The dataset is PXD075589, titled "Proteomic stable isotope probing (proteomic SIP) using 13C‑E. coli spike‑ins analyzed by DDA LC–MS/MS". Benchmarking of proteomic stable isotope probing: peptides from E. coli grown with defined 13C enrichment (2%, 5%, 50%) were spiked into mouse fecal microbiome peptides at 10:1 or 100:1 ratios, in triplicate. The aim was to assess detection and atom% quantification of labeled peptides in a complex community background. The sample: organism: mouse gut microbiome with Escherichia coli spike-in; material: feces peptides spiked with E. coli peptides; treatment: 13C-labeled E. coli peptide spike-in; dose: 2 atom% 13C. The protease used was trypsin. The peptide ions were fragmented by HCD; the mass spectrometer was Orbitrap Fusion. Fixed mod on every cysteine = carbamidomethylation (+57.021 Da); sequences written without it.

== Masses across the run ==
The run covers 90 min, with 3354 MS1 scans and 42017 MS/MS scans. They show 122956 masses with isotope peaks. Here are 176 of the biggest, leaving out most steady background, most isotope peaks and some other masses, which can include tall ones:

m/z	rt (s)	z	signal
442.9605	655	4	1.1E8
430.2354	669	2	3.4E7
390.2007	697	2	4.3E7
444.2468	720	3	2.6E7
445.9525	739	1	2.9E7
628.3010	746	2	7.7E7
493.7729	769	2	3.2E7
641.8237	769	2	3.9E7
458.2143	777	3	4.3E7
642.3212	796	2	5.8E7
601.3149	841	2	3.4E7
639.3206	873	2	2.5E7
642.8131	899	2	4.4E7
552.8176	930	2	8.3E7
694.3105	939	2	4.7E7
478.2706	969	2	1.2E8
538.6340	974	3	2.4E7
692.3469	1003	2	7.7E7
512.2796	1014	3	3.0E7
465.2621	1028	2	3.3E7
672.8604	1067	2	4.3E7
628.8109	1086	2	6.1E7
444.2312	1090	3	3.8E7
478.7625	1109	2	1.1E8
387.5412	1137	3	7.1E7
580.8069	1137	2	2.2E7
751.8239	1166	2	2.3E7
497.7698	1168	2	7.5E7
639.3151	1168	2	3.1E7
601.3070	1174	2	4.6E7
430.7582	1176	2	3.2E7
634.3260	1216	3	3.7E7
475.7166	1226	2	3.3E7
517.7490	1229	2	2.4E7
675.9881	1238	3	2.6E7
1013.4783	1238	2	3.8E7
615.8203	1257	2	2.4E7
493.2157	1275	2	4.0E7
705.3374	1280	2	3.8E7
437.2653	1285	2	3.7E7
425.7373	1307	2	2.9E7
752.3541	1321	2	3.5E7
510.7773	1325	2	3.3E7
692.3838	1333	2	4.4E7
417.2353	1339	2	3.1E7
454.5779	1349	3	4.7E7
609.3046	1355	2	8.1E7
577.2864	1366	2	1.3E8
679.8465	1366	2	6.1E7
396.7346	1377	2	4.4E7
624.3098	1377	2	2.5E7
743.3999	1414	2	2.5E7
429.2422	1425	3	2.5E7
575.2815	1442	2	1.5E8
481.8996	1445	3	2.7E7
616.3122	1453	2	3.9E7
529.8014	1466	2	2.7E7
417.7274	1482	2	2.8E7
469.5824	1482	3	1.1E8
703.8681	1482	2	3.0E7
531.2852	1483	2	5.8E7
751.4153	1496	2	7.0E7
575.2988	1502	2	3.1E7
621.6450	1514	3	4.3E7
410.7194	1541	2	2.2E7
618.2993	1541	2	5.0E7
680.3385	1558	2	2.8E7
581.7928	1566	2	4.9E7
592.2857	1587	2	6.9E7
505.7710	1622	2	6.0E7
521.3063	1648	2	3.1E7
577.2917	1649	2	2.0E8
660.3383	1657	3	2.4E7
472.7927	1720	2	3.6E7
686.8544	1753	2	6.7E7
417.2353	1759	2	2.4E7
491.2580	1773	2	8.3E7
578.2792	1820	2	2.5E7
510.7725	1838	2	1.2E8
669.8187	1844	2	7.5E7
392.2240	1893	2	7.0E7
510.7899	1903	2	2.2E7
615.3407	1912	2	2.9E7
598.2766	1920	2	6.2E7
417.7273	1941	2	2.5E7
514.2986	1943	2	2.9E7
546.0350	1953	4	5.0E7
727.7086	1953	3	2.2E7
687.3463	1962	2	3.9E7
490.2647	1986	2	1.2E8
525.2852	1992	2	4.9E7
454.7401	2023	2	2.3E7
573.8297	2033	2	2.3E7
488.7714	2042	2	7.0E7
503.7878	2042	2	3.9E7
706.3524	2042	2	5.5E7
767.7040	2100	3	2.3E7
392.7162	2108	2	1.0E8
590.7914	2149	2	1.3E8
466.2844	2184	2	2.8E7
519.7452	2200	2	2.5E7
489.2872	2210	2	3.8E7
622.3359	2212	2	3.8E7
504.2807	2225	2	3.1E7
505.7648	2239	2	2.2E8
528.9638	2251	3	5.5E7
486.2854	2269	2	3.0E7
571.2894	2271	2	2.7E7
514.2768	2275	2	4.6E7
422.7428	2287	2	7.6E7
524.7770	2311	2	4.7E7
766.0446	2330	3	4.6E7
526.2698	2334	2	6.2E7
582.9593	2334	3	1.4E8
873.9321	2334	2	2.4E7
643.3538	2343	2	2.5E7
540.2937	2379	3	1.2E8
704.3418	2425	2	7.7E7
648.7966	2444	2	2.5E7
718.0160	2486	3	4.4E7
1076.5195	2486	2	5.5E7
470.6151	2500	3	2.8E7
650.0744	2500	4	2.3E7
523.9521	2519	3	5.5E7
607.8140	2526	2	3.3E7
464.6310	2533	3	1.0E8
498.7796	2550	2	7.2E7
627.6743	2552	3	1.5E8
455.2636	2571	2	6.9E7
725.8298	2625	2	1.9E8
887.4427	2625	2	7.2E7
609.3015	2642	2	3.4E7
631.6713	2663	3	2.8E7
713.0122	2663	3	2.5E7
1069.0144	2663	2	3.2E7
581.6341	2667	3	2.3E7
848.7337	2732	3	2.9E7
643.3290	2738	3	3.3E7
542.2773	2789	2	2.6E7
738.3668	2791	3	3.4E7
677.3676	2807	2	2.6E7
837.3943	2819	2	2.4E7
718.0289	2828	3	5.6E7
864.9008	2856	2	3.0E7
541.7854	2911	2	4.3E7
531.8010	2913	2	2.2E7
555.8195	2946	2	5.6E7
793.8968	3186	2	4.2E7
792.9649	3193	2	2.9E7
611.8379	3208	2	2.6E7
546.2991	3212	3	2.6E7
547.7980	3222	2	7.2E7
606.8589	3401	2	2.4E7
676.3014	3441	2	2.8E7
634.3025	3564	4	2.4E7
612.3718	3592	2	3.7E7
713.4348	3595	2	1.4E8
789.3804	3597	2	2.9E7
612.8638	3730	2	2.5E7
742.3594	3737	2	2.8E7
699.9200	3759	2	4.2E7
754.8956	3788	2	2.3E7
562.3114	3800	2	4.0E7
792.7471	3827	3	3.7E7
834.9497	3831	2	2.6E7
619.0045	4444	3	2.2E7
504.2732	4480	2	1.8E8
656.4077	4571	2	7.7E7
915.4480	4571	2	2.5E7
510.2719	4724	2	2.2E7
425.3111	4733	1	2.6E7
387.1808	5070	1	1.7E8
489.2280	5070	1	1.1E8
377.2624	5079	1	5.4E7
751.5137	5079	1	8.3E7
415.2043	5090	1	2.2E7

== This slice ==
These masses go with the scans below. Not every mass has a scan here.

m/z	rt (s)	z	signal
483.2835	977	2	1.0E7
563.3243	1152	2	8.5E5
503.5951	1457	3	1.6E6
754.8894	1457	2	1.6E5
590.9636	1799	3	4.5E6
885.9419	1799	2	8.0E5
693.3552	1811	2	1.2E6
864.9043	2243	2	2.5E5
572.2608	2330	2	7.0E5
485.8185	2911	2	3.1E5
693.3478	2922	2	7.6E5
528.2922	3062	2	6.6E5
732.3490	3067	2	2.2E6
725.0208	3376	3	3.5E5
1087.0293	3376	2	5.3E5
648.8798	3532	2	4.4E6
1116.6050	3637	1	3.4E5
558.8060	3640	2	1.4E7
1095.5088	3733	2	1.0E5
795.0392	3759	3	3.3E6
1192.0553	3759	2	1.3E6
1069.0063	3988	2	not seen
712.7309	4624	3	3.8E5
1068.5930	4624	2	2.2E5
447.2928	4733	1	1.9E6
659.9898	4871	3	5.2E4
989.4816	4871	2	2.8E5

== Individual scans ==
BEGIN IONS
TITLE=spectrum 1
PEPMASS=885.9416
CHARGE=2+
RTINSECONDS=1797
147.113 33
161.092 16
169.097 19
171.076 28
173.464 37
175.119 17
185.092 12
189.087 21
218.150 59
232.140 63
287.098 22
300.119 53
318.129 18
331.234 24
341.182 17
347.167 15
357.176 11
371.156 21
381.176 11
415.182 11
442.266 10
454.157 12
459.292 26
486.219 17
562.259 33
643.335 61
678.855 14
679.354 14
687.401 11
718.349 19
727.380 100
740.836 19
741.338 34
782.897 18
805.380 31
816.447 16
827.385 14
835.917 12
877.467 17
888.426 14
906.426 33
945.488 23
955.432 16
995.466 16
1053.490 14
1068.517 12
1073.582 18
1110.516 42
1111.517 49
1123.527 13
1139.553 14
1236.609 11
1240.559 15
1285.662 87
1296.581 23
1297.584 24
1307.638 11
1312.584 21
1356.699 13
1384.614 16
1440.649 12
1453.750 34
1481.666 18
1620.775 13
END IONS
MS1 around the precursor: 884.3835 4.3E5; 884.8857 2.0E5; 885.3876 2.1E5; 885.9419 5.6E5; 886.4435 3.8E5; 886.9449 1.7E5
What each peak is:
y1 147.113
a2 161.092
internal PA 169.097
b2-H2O 171.076
b2 189.087
y2 218.150
b3-H2O 300.119
b3 318.129
y3 331.234
internal PDK 341.182
internal LDQ 357.176
internal PAPD 381.176
b4 415.182
y4-NH3 442.266
y4 459.292
b5 486.219
y11^2 643.335
y12^2 678.855
y12^2 M+1 679.354
y6 687.401
y13^2 727.380
y14-H2O^2 782.897
y7 816.447
y8 945.488
b9 955.432
y9 1073.582
y11 1285.662
b12 1312.584
y12 1356.699
b13 1440.649
y13 1453.750
Suggested sequence: TSEPAPDKEELDQLAK (99%)

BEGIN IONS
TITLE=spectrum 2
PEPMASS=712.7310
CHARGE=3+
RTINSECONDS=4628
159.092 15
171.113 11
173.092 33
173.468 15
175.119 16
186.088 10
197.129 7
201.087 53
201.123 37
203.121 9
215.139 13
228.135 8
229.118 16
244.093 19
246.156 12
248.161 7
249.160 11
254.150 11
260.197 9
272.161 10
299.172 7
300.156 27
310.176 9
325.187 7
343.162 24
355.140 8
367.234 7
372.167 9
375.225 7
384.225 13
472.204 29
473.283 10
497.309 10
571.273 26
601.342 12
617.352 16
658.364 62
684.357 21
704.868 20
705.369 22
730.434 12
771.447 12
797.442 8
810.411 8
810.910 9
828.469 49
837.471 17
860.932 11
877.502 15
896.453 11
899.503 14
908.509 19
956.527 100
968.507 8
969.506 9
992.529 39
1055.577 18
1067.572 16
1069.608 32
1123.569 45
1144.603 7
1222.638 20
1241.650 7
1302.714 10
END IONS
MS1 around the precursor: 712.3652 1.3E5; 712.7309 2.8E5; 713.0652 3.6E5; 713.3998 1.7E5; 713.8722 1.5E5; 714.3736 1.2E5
What each peak is:
internal IG 171.113
y1 175.119
internal GQ 186.088
a2 201.123
internal IN 228.135
b2 229.118
internal NE 244.093
y2 246.156
internal LGQ 299.172
b3 343.162
internal IGNV 384.225
b4 472.204
y4 473.283
b5 571.273
y5 601.342
y6 658.364
b6 684.357
y7 771.447
b7 797.442
y8 828.469
y9 899.503
y10 956.527
b9 968.507
b9 M+1 969.506
b10 1067.572
y11 1069.608
Suggested sequence: DINEVIIGNVIGAGLGQNIAR (99%)

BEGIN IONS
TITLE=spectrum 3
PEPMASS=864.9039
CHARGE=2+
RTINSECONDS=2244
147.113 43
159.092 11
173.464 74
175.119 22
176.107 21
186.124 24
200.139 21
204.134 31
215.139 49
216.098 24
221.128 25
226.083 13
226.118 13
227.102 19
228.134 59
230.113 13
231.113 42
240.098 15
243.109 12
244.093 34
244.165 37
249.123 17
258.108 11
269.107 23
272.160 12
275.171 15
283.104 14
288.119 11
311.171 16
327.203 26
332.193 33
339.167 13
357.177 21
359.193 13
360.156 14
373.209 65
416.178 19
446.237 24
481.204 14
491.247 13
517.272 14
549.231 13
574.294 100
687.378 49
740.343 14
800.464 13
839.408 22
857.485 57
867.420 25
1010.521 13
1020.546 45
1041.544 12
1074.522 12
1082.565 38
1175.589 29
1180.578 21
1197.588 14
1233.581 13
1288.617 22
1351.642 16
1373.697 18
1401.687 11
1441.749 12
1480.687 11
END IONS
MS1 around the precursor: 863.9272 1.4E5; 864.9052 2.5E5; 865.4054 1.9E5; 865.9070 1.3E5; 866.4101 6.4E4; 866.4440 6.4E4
What each peak is:
y1 147.113
y2-H2O 186.124
y2 204.134
a2 221.128
b2-H2O 231.113
internal GAN 243.109
b2 249.123
y3 275.171
internal TEG 288.119
y4 332.193
b3-H2O 360.156
y5 446.237
y6 517.272
b5 549.231
y7 574.294
y8 687.378
y9 800.464
y10 857.485
y11 1020.546
y12 1180.578
y14 1351.642
y15 1480.687
Suggested sequence: FTEGNCYGLIGANGAGK (99%)

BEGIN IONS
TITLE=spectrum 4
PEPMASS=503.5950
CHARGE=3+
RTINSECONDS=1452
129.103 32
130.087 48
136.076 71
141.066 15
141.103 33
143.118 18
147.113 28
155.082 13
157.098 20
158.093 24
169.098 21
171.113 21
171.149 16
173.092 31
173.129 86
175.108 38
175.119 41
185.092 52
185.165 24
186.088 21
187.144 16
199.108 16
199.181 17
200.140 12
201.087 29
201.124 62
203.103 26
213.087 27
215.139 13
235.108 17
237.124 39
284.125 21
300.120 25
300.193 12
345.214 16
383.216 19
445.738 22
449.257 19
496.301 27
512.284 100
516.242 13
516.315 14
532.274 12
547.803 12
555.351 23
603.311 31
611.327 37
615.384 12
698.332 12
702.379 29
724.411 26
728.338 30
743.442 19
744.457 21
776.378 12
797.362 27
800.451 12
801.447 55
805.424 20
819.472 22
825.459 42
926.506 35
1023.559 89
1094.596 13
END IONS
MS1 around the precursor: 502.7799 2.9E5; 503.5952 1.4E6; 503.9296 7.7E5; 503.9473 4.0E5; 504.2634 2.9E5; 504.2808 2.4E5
What each peak is:
y1-NH3 158.093
a2 175.108
y1 175.119
b2-H2O 185.092
b2 203.103
internal DPA 284.125
b3-H2O 300.120
y3 383.216
y4 496.301
y9^2 512.284
y10^2 547.803
y5 611.327
y6 724.411
y7 825.459
y8 926.506
y9 1023.559
y10 1094.596
Suggested sequence: TTDPAPTTLDIHAR (99%)

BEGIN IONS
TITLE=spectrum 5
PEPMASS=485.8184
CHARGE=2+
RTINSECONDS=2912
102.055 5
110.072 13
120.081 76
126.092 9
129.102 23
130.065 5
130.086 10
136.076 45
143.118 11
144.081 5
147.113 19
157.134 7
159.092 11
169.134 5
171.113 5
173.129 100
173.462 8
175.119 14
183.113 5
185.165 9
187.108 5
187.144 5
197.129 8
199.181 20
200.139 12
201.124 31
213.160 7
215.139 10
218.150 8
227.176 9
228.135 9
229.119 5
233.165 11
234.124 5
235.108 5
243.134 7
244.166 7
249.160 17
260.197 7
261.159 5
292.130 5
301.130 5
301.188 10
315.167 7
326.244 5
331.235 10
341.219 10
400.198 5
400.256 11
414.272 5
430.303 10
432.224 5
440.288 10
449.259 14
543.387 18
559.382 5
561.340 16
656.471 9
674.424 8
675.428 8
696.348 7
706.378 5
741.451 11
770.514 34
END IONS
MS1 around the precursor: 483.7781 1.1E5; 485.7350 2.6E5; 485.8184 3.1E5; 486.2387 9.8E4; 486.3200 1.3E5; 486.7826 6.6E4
What each peak is:
y1-H2O 129.102
y1-NH3 130.086
y1 147.113
a2 173.129
b2-H2O 183.113
y2-H2O 200.139
b2 201.124
y2 218.150
b3 315.167
internal IIV 326.244
y3 331.235
internal LNI 341.219
y4 430.303
internal NIIV 440.288
y5 543.387
y6 656.471
y7 770.514
Suggested sequence: SLNIIVLAK (98%)

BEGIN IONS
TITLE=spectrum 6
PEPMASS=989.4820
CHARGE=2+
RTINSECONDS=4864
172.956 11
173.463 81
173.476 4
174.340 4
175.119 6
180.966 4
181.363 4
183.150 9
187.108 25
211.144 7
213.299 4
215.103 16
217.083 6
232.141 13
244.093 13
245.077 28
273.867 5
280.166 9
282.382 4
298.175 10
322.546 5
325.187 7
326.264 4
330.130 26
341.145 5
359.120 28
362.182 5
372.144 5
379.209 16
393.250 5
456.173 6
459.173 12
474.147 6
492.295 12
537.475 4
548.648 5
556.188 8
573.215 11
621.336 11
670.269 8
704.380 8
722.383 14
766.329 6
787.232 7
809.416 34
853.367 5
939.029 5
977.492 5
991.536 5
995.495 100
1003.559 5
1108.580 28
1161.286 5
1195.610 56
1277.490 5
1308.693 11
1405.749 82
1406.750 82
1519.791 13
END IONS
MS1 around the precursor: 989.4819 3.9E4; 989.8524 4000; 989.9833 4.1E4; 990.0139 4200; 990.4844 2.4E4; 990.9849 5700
What each peak is:
y1 175.119
internal PL-CO 183.150
a2 187.108
internal PL 211.144
b2 215.103
internal DE-CO 217.083
y2 232.141
internal EN 244.093
internal DE 245.077
internal PLS-H2O 280.166
internal PLS 298.175
internal NPL 325.187
b3 330.130
internal ENP 341.145
internal DEN 359.120
y3-NH3 362.182
y3 379.209
internal DENP 456.173
b4 459.173
y4 492.295
b5-NH3 556.188
b5 573.215
y5 621.336
b6 670.269
y6-H2O 704.380
y6 722.383
b7-NH3 766.329
y7 809.416
y8-H2O 977.492
y8 995.495
y9 1108.580
y10 1195.610
y11 1308.693
y12 1405.749
y12 M+1 1406.750
y13 1519.791
Suggested sequence: DVDENPLSIWSTEIFGR (99%)

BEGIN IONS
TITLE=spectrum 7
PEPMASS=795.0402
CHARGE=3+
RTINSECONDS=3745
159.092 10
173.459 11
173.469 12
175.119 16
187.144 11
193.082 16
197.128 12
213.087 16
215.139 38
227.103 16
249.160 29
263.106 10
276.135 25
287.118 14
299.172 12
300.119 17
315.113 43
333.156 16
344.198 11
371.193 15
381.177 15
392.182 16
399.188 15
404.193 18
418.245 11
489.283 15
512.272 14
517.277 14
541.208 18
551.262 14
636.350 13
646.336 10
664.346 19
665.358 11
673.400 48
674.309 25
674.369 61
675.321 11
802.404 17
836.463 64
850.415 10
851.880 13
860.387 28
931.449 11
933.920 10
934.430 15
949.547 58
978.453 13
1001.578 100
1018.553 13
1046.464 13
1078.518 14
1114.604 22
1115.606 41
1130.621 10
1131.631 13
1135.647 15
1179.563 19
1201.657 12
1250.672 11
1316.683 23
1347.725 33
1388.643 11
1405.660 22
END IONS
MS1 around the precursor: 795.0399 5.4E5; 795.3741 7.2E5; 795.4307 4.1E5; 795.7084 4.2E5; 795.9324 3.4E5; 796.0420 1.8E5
What each peak is:
y2 193.082
b4 299.172
a6 489.283
b6 517.277
a7 636.350
b7-H2O 646.336
b7 664.346
y6 674.309
y7 802.404
y15-NH3^2 851.880
y15^2 860.387
y8 931.449
y16^2 933.920
y16^2 M+1 934.430
b10 978.453
y9 1078.518
y10 1179.563
y12-NH3 1388.643
y12 1405.660
Suggested sequence: GAIGFAFPGCPETFEKPQQQSS (90%)

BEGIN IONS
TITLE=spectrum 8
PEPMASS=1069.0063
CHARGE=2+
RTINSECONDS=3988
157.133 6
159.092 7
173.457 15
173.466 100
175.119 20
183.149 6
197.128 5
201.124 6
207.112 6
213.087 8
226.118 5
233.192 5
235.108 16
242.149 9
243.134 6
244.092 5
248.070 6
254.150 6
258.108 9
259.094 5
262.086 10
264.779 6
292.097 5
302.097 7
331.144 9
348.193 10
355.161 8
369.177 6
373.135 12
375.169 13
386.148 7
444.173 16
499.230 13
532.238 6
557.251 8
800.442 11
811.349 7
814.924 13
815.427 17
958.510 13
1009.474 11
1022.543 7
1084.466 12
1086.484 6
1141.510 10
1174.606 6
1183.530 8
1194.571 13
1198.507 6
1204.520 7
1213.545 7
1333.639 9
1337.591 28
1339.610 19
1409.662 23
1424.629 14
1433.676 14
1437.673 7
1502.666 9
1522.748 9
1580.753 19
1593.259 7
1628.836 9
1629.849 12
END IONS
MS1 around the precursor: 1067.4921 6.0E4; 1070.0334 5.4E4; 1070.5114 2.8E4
What each peak is:
imm W 159.092
y1 175.119
b3 258.108
internal ADD 302.097
b4 373.135
b5 444.173
b6 557.251
y7 800.442
y9 958.510
y13 1433.676
y14 1580.753
Suggested sequence: AADDAIFTCDVGTPTVWAAR (90%)

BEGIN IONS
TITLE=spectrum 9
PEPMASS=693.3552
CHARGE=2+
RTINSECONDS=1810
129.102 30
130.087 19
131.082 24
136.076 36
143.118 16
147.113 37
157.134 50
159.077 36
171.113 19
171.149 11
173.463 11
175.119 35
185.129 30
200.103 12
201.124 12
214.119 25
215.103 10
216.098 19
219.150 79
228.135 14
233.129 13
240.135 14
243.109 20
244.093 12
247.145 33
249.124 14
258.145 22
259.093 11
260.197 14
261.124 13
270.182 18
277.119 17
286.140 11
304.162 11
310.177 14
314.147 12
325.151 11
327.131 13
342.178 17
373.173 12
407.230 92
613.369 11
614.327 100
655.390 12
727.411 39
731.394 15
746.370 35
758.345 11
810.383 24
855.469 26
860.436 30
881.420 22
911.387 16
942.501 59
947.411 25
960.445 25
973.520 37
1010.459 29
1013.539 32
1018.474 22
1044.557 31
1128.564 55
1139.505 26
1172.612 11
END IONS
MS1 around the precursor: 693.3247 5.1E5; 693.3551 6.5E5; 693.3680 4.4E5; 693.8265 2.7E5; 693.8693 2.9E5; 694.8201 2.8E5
What each peak is:
a2 131.082
b2 159.077
y1 175.119
b3-H2O 240.135
b3 258.145
internal AVD 286.140
y2 304.162
b4 373.173
y5 614.327
y6 727.411
y7 855.469
y8 942.501
y9 1013.539
y10 1128.564
Suggested sequence: SAVDASQLPNVER (99%)

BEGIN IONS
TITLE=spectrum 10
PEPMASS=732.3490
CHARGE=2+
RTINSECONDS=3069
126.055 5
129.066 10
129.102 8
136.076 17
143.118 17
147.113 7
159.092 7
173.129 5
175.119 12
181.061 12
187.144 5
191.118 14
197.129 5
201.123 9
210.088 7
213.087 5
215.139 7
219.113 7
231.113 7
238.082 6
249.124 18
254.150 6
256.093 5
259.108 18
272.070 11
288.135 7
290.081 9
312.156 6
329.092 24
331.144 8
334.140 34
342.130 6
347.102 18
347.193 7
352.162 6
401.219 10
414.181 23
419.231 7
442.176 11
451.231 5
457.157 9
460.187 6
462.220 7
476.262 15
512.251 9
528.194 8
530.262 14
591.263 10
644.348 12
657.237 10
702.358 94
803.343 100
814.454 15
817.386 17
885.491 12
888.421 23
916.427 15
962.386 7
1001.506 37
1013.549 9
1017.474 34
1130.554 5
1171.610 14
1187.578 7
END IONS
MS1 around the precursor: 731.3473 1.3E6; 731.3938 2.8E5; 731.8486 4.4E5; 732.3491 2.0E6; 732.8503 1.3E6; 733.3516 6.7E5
What each peak is:
y1-H2O 129.102
y1 147.113
a2 249.124
b2-H2O 259.108
b3 334.140
y3 347.193
internal FGIT 419.231
internal PDDQ[+0.9840] 457.157
internal PDDQ[+0.9840]A 528.194
b5-H2O 530.262
y5 591.263
internal PDDQ[+0.9840]AE 657.237
y7 803.343
y8 916.427
y9 1017.474
y10 1130.554
y11 1187.578
Suggested sequence: EFGITIPDDQ[+0.9840]AEK (95%)

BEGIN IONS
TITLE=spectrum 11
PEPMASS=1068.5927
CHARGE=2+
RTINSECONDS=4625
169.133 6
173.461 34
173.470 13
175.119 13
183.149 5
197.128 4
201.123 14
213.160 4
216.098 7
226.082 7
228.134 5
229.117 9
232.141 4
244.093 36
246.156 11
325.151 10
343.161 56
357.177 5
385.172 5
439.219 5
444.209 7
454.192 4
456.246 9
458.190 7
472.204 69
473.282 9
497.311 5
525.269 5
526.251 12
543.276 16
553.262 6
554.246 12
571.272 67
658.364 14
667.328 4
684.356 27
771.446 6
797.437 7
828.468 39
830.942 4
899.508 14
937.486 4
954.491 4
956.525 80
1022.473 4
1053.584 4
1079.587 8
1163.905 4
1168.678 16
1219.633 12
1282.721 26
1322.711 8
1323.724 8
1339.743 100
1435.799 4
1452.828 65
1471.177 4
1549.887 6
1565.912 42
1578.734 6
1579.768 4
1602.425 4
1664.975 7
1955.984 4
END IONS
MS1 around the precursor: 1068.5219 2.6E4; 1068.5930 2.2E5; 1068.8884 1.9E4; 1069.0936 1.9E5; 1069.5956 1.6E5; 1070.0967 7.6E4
Same neutral mass as scan 2, at another charge and at about the same time. Shared peaks include that scan's y1, y2, y4, y6, y7, y8, y9 and y10.
What each peak is:
y1 175.119
a2 201.123
internal VI 213.160
internal NE-CO 216.098
internal NE-H2O 226.082
internal IN 228.134
b2 229.117
internal NE 244.093
y2 246.156
b3-H2O 325.151
b3 343.161
internal INE 357.177
a4 444.209
b4-H2O 454.192
internal INEV 456.246
b4 472.204
y4 473.282
a5 543.276
b5-H2O 553.262
b5-NH3 554.246
b5 571.272
y6 658.364
b6-NH3 667.328
b6 684.356
y7 771.446
b7 797.437
y8 828.468
y9 899.508
y10 956.525
y12 1168.678
y13 1282.721
y14-NH3 1322.711
y14-NH3 M+1 1323.724
y14 1339.743
y15-NH3 1435.799
y15 1452.828
y16 1565.912
y17 1664.975
Suggested sequence: DINEVIIGNVIGAGLGQNIAR (99%)

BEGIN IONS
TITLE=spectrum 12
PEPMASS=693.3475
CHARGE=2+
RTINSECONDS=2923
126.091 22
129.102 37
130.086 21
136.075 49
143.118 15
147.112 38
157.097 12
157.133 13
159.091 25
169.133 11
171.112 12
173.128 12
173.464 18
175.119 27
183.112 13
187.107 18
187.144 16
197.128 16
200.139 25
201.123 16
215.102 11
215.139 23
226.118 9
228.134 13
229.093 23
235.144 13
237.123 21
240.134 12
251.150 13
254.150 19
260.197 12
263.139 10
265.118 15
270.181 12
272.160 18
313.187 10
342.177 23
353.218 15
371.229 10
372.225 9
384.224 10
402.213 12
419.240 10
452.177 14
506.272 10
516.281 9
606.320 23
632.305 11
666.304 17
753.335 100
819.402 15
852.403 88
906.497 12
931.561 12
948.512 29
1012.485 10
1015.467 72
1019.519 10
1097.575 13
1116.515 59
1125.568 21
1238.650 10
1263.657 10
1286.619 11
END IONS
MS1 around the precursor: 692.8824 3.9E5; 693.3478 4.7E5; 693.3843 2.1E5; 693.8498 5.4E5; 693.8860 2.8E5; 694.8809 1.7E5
What each peak is:
a2 129.102
imm Y 136.075
internal GL-CO 143.118
b2 157.097
internal GL 171.112
y1 175.119
internal VS 187.107
internal LT-CO 187.144
internal LT-H2O 197.128
internal LT 215.139
internal YV-CO 235.144
internal TY-CO 237.123
internal GLT-H2O 254.150
internal YV 263.139
internal TY 265.118
b3 270.181
internal GLT 272.160
b4-H2O 353.218
b4 371.229
y3-NH3 402.213
y3 419.240
y4 506.272
b5-H2O 516.281
y5 666.304
y6 753.335
y7 852.403
y8 1015.467
y9 1116.515
y11 1286.619
Suggested sequence: VGLTYVSCSPFR (75%)

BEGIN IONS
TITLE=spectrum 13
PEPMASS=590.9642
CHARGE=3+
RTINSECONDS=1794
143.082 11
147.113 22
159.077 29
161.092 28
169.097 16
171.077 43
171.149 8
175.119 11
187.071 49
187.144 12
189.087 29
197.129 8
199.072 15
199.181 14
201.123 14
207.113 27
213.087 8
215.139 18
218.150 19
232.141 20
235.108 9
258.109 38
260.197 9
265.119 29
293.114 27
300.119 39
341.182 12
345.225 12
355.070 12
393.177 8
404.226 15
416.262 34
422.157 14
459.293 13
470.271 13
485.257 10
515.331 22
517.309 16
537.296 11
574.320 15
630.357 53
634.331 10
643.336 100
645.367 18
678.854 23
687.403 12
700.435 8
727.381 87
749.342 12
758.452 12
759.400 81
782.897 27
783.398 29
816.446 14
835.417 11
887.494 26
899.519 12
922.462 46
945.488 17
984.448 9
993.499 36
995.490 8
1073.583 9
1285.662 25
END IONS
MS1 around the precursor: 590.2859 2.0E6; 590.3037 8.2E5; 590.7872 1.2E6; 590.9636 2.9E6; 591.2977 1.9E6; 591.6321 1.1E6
The same neutral mass as scan 1, at another charge and at about the same time. Shared peaks include that scan's y6, y7, y8, y9, y11, y11^2, y12^2 and y13^2.
What each peak is:
y1 147.113
a2 161.092
internal PA 169.097
b2-H2O 171.077
b2 189.087
y2-NH3 201.123
internal PD 213.087
y2 218.150
b3-H2O 300.119
internal PDK 341.182
y4 459.293
y13^3 485.257
y9^2 537.296
y5 574.320
y11-H2O^2 634.331
y11^2 643.336
y12^2 678.854
y6 687.403
y13^2 727.381
y14-H2O^2 782.897
y14-H2O^2 M+1 783.398
y7 816.446
y15^2 835.417
y8 945.488
y9 1073.583
y11 1285.662
Suggested sequence: TSEPAPDKEELDQLAK (99%)

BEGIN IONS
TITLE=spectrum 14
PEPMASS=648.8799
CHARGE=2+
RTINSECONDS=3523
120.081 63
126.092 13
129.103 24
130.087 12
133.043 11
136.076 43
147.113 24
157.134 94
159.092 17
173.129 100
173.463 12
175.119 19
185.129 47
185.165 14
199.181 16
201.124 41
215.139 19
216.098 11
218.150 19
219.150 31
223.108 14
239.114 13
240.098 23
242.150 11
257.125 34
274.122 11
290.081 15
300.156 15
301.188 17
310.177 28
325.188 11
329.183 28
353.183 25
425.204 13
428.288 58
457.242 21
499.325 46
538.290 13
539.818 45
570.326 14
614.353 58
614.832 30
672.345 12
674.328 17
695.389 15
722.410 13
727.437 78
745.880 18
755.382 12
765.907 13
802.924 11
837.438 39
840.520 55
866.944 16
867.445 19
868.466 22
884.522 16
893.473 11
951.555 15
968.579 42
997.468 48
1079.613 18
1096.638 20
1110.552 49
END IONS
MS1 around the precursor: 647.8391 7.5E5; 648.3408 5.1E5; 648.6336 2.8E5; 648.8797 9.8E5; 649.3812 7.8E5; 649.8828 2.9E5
What each peak is:
y1-H2O 129.103
y1-NH3 130.087
y1 147.113
internal LA-CO 157.134
a2 173.129
internal LA 185.129
b2 201.124
y2 218.150
internal IQ 242.150
internal QQ 257.125
internal LDA 300.156
a3 301.188
b3 329.183
y4 428.288
b4 457.242
y5 499.325
y10-H2O^2 539.818
b5 570.326
y6 614.353
y7 727.437
y8 840.520
y9-NH3 951.555
y9 968.579
b10 1079.613
y10 1096.638
Suggested sequence: SIQQLLDAPLAK (99%)

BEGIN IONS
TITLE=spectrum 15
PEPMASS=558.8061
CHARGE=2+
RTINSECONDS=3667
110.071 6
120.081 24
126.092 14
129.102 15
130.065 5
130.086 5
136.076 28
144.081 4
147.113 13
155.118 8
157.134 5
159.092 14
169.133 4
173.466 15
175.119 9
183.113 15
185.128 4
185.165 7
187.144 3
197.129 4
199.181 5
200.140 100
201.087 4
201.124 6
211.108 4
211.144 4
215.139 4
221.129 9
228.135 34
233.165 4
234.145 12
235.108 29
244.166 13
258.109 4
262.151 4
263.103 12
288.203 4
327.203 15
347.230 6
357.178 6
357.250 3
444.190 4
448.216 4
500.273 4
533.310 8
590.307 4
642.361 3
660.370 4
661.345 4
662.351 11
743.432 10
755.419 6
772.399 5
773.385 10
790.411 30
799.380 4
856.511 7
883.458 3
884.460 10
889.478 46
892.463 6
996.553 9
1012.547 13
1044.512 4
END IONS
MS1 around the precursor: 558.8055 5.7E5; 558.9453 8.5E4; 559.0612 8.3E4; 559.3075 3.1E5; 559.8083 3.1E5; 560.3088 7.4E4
What each peak is:
y1-H2O 129.102
y1-NH3 130.086
y1 147.113
imm W 159.092
internal LS-H2O 183.113
a2 200.140
internal LS 201.124
b2-NH3 211.108
b2 228.135
y2 234.145
internal QE 258.109
b3 327.203
y3 347.230
internal VQE 357.178
internal QEW 444.190
y4 533.310
y5 662.351
y6-H2O 772.399
y6-NH3 773.385
y6 790.411
y7 889.478
Suggested sequence: NLVQEWLSK (99%)

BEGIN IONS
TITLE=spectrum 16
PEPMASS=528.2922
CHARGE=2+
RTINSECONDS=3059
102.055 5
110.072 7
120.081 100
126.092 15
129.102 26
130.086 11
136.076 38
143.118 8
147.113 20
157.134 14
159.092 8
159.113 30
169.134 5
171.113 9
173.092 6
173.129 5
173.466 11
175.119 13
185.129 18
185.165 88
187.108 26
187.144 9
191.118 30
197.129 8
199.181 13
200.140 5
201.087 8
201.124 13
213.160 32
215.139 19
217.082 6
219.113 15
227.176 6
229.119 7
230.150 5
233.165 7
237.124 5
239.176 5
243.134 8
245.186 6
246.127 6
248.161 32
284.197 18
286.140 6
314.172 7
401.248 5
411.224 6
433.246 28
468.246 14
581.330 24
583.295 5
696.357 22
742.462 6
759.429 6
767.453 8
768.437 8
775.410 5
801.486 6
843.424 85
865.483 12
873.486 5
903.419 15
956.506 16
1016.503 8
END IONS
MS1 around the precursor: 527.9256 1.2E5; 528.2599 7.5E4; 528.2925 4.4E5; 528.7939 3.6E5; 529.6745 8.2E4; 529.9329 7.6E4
What each peak is:
imm F 120.081
y1-H2O 129.102
y1-NH3 130.086
imm Y 136.076
internal LG-CO 143.118
y1 147.113
internal LG 171.113
a2 185.165
internal DL-CO 201.124
b2 213.160
internal DL 229.119
y2-H2O 230.150
y2 248.161
internal DLG 286.140
y3 411.224
y4 468.246
y5 581.330
y6 696.357
y7 843.424
y8 956.506
Suggested sequence: VLFDLGYTK (99%)

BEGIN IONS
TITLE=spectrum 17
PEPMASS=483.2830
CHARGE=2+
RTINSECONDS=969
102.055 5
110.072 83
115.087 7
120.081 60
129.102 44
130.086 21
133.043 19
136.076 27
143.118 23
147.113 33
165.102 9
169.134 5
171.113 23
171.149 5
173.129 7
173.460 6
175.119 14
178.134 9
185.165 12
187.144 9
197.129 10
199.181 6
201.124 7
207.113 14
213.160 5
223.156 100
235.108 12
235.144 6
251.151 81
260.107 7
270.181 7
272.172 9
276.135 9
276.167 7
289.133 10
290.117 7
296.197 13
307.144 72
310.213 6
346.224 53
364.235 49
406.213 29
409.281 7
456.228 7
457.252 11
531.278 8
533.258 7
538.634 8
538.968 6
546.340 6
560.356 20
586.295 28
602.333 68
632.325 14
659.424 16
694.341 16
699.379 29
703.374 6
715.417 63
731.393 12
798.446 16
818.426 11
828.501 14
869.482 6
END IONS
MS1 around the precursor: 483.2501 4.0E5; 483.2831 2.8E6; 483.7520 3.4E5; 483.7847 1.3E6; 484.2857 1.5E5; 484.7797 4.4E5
What each peak is:
imm H 110.072
y1-H2O 129.102
y1-NH3 130.086
imm C(cam) 133.043
y1 147.113
internal PV-CO 169.134
internal PV 197.129
a2 223.156
b2 251.151
internal VC 260.107
y2-H2O 289.133
y2-NH3 290.117
internal PVV 296.197
y2 307.144
internal IPV 310.213
b3-H2O 346.224
b3 364.235
y3 406.213
internal IPVV 409.281
internal PVVC 456.228
b5 560.356
y5 602.333
b6 659.424
y6 715.417
y7 828.501
Suggested sequence: HIIPVVCK (99%)

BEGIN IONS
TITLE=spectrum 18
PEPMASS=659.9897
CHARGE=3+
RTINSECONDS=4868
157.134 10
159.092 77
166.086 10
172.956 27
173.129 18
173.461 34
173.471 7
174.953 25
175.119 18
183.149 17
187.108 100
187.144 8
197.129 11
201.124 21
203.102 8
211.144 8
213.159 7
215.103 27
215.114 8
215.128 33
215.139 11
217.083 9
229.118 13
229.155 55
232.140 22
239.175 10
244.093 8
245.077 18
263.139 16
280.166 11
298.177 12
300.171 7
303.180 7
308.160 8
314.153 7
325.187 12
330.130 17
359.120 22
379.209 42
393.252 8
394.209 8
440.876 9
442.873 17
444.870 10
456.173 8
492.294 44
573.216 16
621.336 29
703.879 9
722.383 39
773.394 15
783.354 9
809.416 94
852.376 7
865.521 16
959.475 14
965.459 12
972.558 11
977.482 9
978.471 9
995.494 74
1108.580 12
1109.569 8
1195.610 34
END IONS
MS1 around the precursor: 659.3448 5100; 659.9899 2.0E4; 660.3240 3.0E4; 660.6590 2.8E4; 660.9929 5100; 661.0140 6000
Same neutral mass as scan 6, in a different charge state and at about the same time. The peaks in common include that scan's y3, y4, y5, y6, y7, y8, y9 and y10.
What each peak is:
imm W 159.092
internal LS-CO 173.129
y1 175.119
internal PL-CO 183.149
a2 187.108
internal LS 201.124
internal PL 211.144
b2 215.103
y2-NH3 215.114
internal DE-CO 217.083
y2 232.140
internal EN 244.093
internal DE 245.077
internal PLS-H2O 280.166
internal PLS 298.177
internal IW 300.171
internal NPL 325.187
b3 330.130
internal DEN 359.120
y3 379.209
internal DENP 456.173
y4 492.294
b5 573.216
y5 621.336
y6 722.383
b7 783.354
y7 809.416
b8-H2O 852.376
b9-H2O 965.459
y8-H2O 977.482
y8-NH3 978.471
y8 995.494
y9 1108.580
y10 1195.610
Suggested sequence: DVDENPLSIWSTEIFGR (99%)

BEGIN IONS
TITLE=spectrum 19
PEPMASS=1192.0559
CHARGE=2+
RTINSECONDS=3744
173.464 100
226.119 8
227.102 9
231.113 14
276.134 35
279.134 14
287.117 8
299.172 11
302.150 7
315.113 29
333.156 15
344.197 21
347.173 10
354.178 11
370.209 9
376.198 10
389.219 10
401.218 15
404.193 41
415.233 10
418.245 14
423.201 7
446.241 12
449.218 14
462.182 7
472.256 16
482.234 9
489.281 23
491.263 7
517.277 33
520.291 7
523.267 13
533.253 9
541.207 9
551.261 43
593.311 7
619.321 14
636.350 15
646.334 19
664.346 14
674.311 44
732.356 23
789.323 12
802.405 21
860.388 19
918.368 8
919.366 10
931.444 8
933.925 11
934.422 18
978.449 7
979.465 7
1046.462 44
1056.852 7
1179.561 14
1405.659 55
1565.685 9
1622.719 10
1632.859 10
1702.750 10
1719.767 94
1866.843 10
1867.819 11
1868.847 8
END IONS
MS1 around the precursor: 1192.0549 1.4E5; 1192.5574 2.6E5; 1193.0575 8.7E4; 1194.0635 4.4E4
The same neutral mass as scan 7, at another charge and at about the same time. Shared peaks include scan 7's b10, y6, y7, y8, y10, y12, y15^2 and y16^2.
What each peak is:
internal GFA 276.134
b4 299.172
internal FPG 302.150
internal PGC 315.113
internal PQQ 354.178
internal AIGF 389.219
a5 418.245
internal GFAF 423.201
b5 446.241
internal FPGC 462.182
internal PQQQ 482.234
a6 489.281
b6 517.277
internal PGCPE 541.207
a7 636.350
b7-H2O 646.334
b7 664.346
y6 674.311
internal PETFEK 732.356
y7 802.405
y15^2 860.388
y8 931.444
y16^2 933.925
y16^2 M+1 934.422
b10 978.449
y10 1179.561
y12 1405.659
y13 1565.685
y14 1622.719
y15-NH3 1702.750
y15 1719.767
y16 1866.843
Suggested sequence: GAIGFAFPGCPETFEKPQQQSS (99%)

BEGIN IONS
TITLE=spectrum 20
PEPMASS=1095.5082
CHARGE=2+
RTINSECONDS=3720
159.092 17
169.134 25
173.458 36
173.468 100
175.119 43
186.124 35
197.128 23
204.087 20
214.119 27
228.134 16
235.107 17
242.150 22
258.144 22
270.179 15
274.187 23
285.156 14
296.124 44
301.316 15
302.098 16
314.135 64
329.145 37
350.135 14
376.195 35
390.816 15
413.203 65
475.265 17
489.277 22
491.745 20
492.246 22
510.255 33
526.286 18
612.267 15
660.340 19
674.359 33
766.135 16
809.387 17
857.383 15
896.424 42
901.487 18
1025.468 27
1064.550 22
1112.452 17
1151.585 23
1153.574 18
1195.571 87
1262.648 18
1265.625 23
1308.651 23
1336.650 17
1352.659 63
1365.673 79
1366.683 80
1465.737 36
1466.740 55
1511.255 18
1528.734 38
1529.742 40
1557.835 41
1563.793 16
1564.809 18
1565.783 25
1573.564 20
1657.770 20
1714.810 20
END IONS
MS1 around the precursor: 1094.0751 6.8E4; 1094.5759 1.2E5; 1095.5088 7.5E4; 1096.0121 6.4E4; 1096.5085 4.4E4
What each peak is:
y1 175.119
a2 186.124
b2 214.119
internal GLV 270.179
b3 329.145
internal GEY 350.135
y3 376.195
y4 475.265
y7 809.387
y8 896.424
y9 1025.468
y11 1195.571
y12 1308.651
y13 1365.673
y13 M+1 1366.683
y14 1528.734
y14 M+1 1529.742
y15 1657.770
y16 1714.810
Suggested sequence: NVDFGEYGLVAESGNYVSNR (99%)

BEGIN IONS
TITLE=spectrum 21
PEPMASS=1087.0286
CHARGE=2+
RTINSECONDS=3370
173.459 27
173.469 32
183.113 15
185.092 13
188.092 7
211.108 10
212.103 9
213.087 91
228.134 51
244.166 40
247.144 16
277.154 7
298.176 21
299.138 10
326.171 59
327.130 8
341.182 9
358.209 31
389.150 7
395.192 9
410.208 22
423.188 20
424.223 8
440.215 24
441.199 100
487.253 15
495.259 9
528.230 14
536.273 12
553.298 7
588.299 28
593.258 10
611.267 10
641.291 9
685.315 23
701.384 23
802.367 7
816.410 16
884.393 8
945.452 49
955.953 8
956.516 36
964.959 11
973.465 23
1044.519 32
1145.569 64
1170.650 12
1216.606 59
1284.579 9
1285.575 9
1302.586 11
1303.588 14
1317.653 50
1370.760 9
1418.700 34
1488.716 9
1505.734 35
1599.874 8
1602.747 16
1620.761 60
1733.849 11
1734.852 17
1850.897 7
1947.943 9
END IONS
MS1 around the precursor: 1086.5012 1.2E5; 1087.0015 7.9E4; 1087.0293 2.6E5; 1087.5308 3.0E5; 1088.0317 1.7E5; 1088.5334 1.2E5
What each peak is:
internal PD-CO 185.092
b2-NH3 211.108
internal NP 212.103
internal PD 213.087
b2 228.134
y2 244.166
internal PDI 326.171
internal NPD 327.130
y3-NH3 341.182
y3 358.209
b4-NH3 423.188
b4 440.215
internal PDID 441.199
y4 487.253
internal PDIDS 528.230
b5-NH3 536.273
b5 553.298
y5 588.299
y6 701.384
y15-NH3^2 802.367
y7 816.410
y8 945.452
y18-NH3^2 964.959
y18^2 973.465
y9 1044.519
y10 1145.569
y11 1216.606
y12 1317.653
y13 1418.700
y14-NH3 1488.716
y14 1505.734
y15-H2O 1602.747
y15 1620.761
y16 1733.849
y16 M+1 1734.852
Suggested sequence: LNPDIDSTTATVEDITENPK (99%)

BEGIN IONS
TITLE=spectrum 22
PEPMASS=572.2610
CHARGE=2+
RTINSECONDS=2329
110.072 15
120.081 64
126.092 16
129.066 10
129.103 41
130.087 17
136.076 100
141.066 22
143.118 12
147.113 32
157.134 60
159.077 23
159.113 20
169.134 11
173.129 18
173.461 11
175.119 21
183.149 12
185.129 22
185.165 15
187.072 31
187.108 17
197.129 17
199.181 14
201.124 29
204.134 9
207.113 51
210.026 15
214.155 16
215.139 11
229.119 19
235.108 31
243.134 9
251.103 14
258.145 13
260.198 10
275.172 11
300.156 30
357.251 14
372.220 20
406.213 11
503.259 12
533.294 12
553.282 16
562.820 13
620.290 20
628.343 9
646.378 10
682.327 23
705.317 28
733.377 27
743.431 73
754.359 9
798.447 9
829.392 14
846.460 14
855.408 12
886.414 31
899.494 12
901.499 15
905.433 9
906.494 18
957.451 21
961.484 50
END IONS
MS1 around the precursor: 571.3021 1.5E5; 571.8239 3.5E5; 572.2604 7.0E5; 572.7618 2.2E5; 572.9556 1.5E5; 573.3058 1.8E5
What each peak is:
imm F 120.081
y1-H2O 129.103
y1-NH3 130.087
y1 147.113
a2 159.077
b2 187.072
y2-NH3 258.145
y2 275.172
y3 406.213
y4 553.282
y5 682.327
y6 829.392
y7 886.414
y8 957.451
Suggested sequence: ADAGFEFMQK (99%)

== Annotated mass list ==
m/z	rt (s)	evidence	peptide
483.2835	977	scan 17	HIIPVVCK
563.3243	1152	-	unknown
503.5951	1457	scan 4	TTDPAPTTLDIHAR
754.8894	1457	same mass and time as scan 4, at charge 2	TTDPAPTTLDIHAR
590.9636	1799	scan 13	TSEPAPDKEELDQLAK
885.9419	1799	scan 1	TSEPAPDKEELDQLAK
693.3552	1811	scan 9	SAVDASQLPNVER
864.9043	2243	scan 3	FTEGNCYGLIGANGAGK
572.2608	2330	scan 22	ADAGFEFMQK
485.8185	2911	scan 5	SLNIIVLAK
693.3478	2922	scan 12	VGLTYVSCSPFR (uncertain)
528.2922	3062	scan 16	VLFDLGYTK
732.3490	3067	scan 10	EFGITIPDDQ[+0.9840]AEK
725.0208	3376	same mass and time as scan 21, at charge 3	LNPDIDSTTATVEDITENPK
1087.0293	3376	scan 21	LNPDIDSTTATVEDITENPK
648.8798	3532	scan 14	SIQQLLDAPLAK
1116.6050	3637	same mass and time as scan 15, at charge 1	NLVQEWLSK
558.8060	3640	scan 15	NLVQEWLSK
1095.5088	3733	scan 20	NVDFGEYGLVAESGNYVSNR
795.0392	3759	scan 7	GAIGFAFPGCPETFEKPQQQSS
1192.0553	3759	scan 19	GAIGFAFPGCPETFEKPQQQSS
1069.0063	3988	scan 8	AADDAIFTCDVGTPTVWAAR
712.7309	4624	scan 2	DINEVIIGNVIGAGLGQNIAR
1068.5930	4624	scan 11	DINEVIIGNVIGAGLGQNIAR
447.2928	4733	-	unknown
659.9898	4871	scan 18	DVDENPLSIWSTEIFGR
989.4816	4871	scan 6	DVDENPLSIWSTEIFGR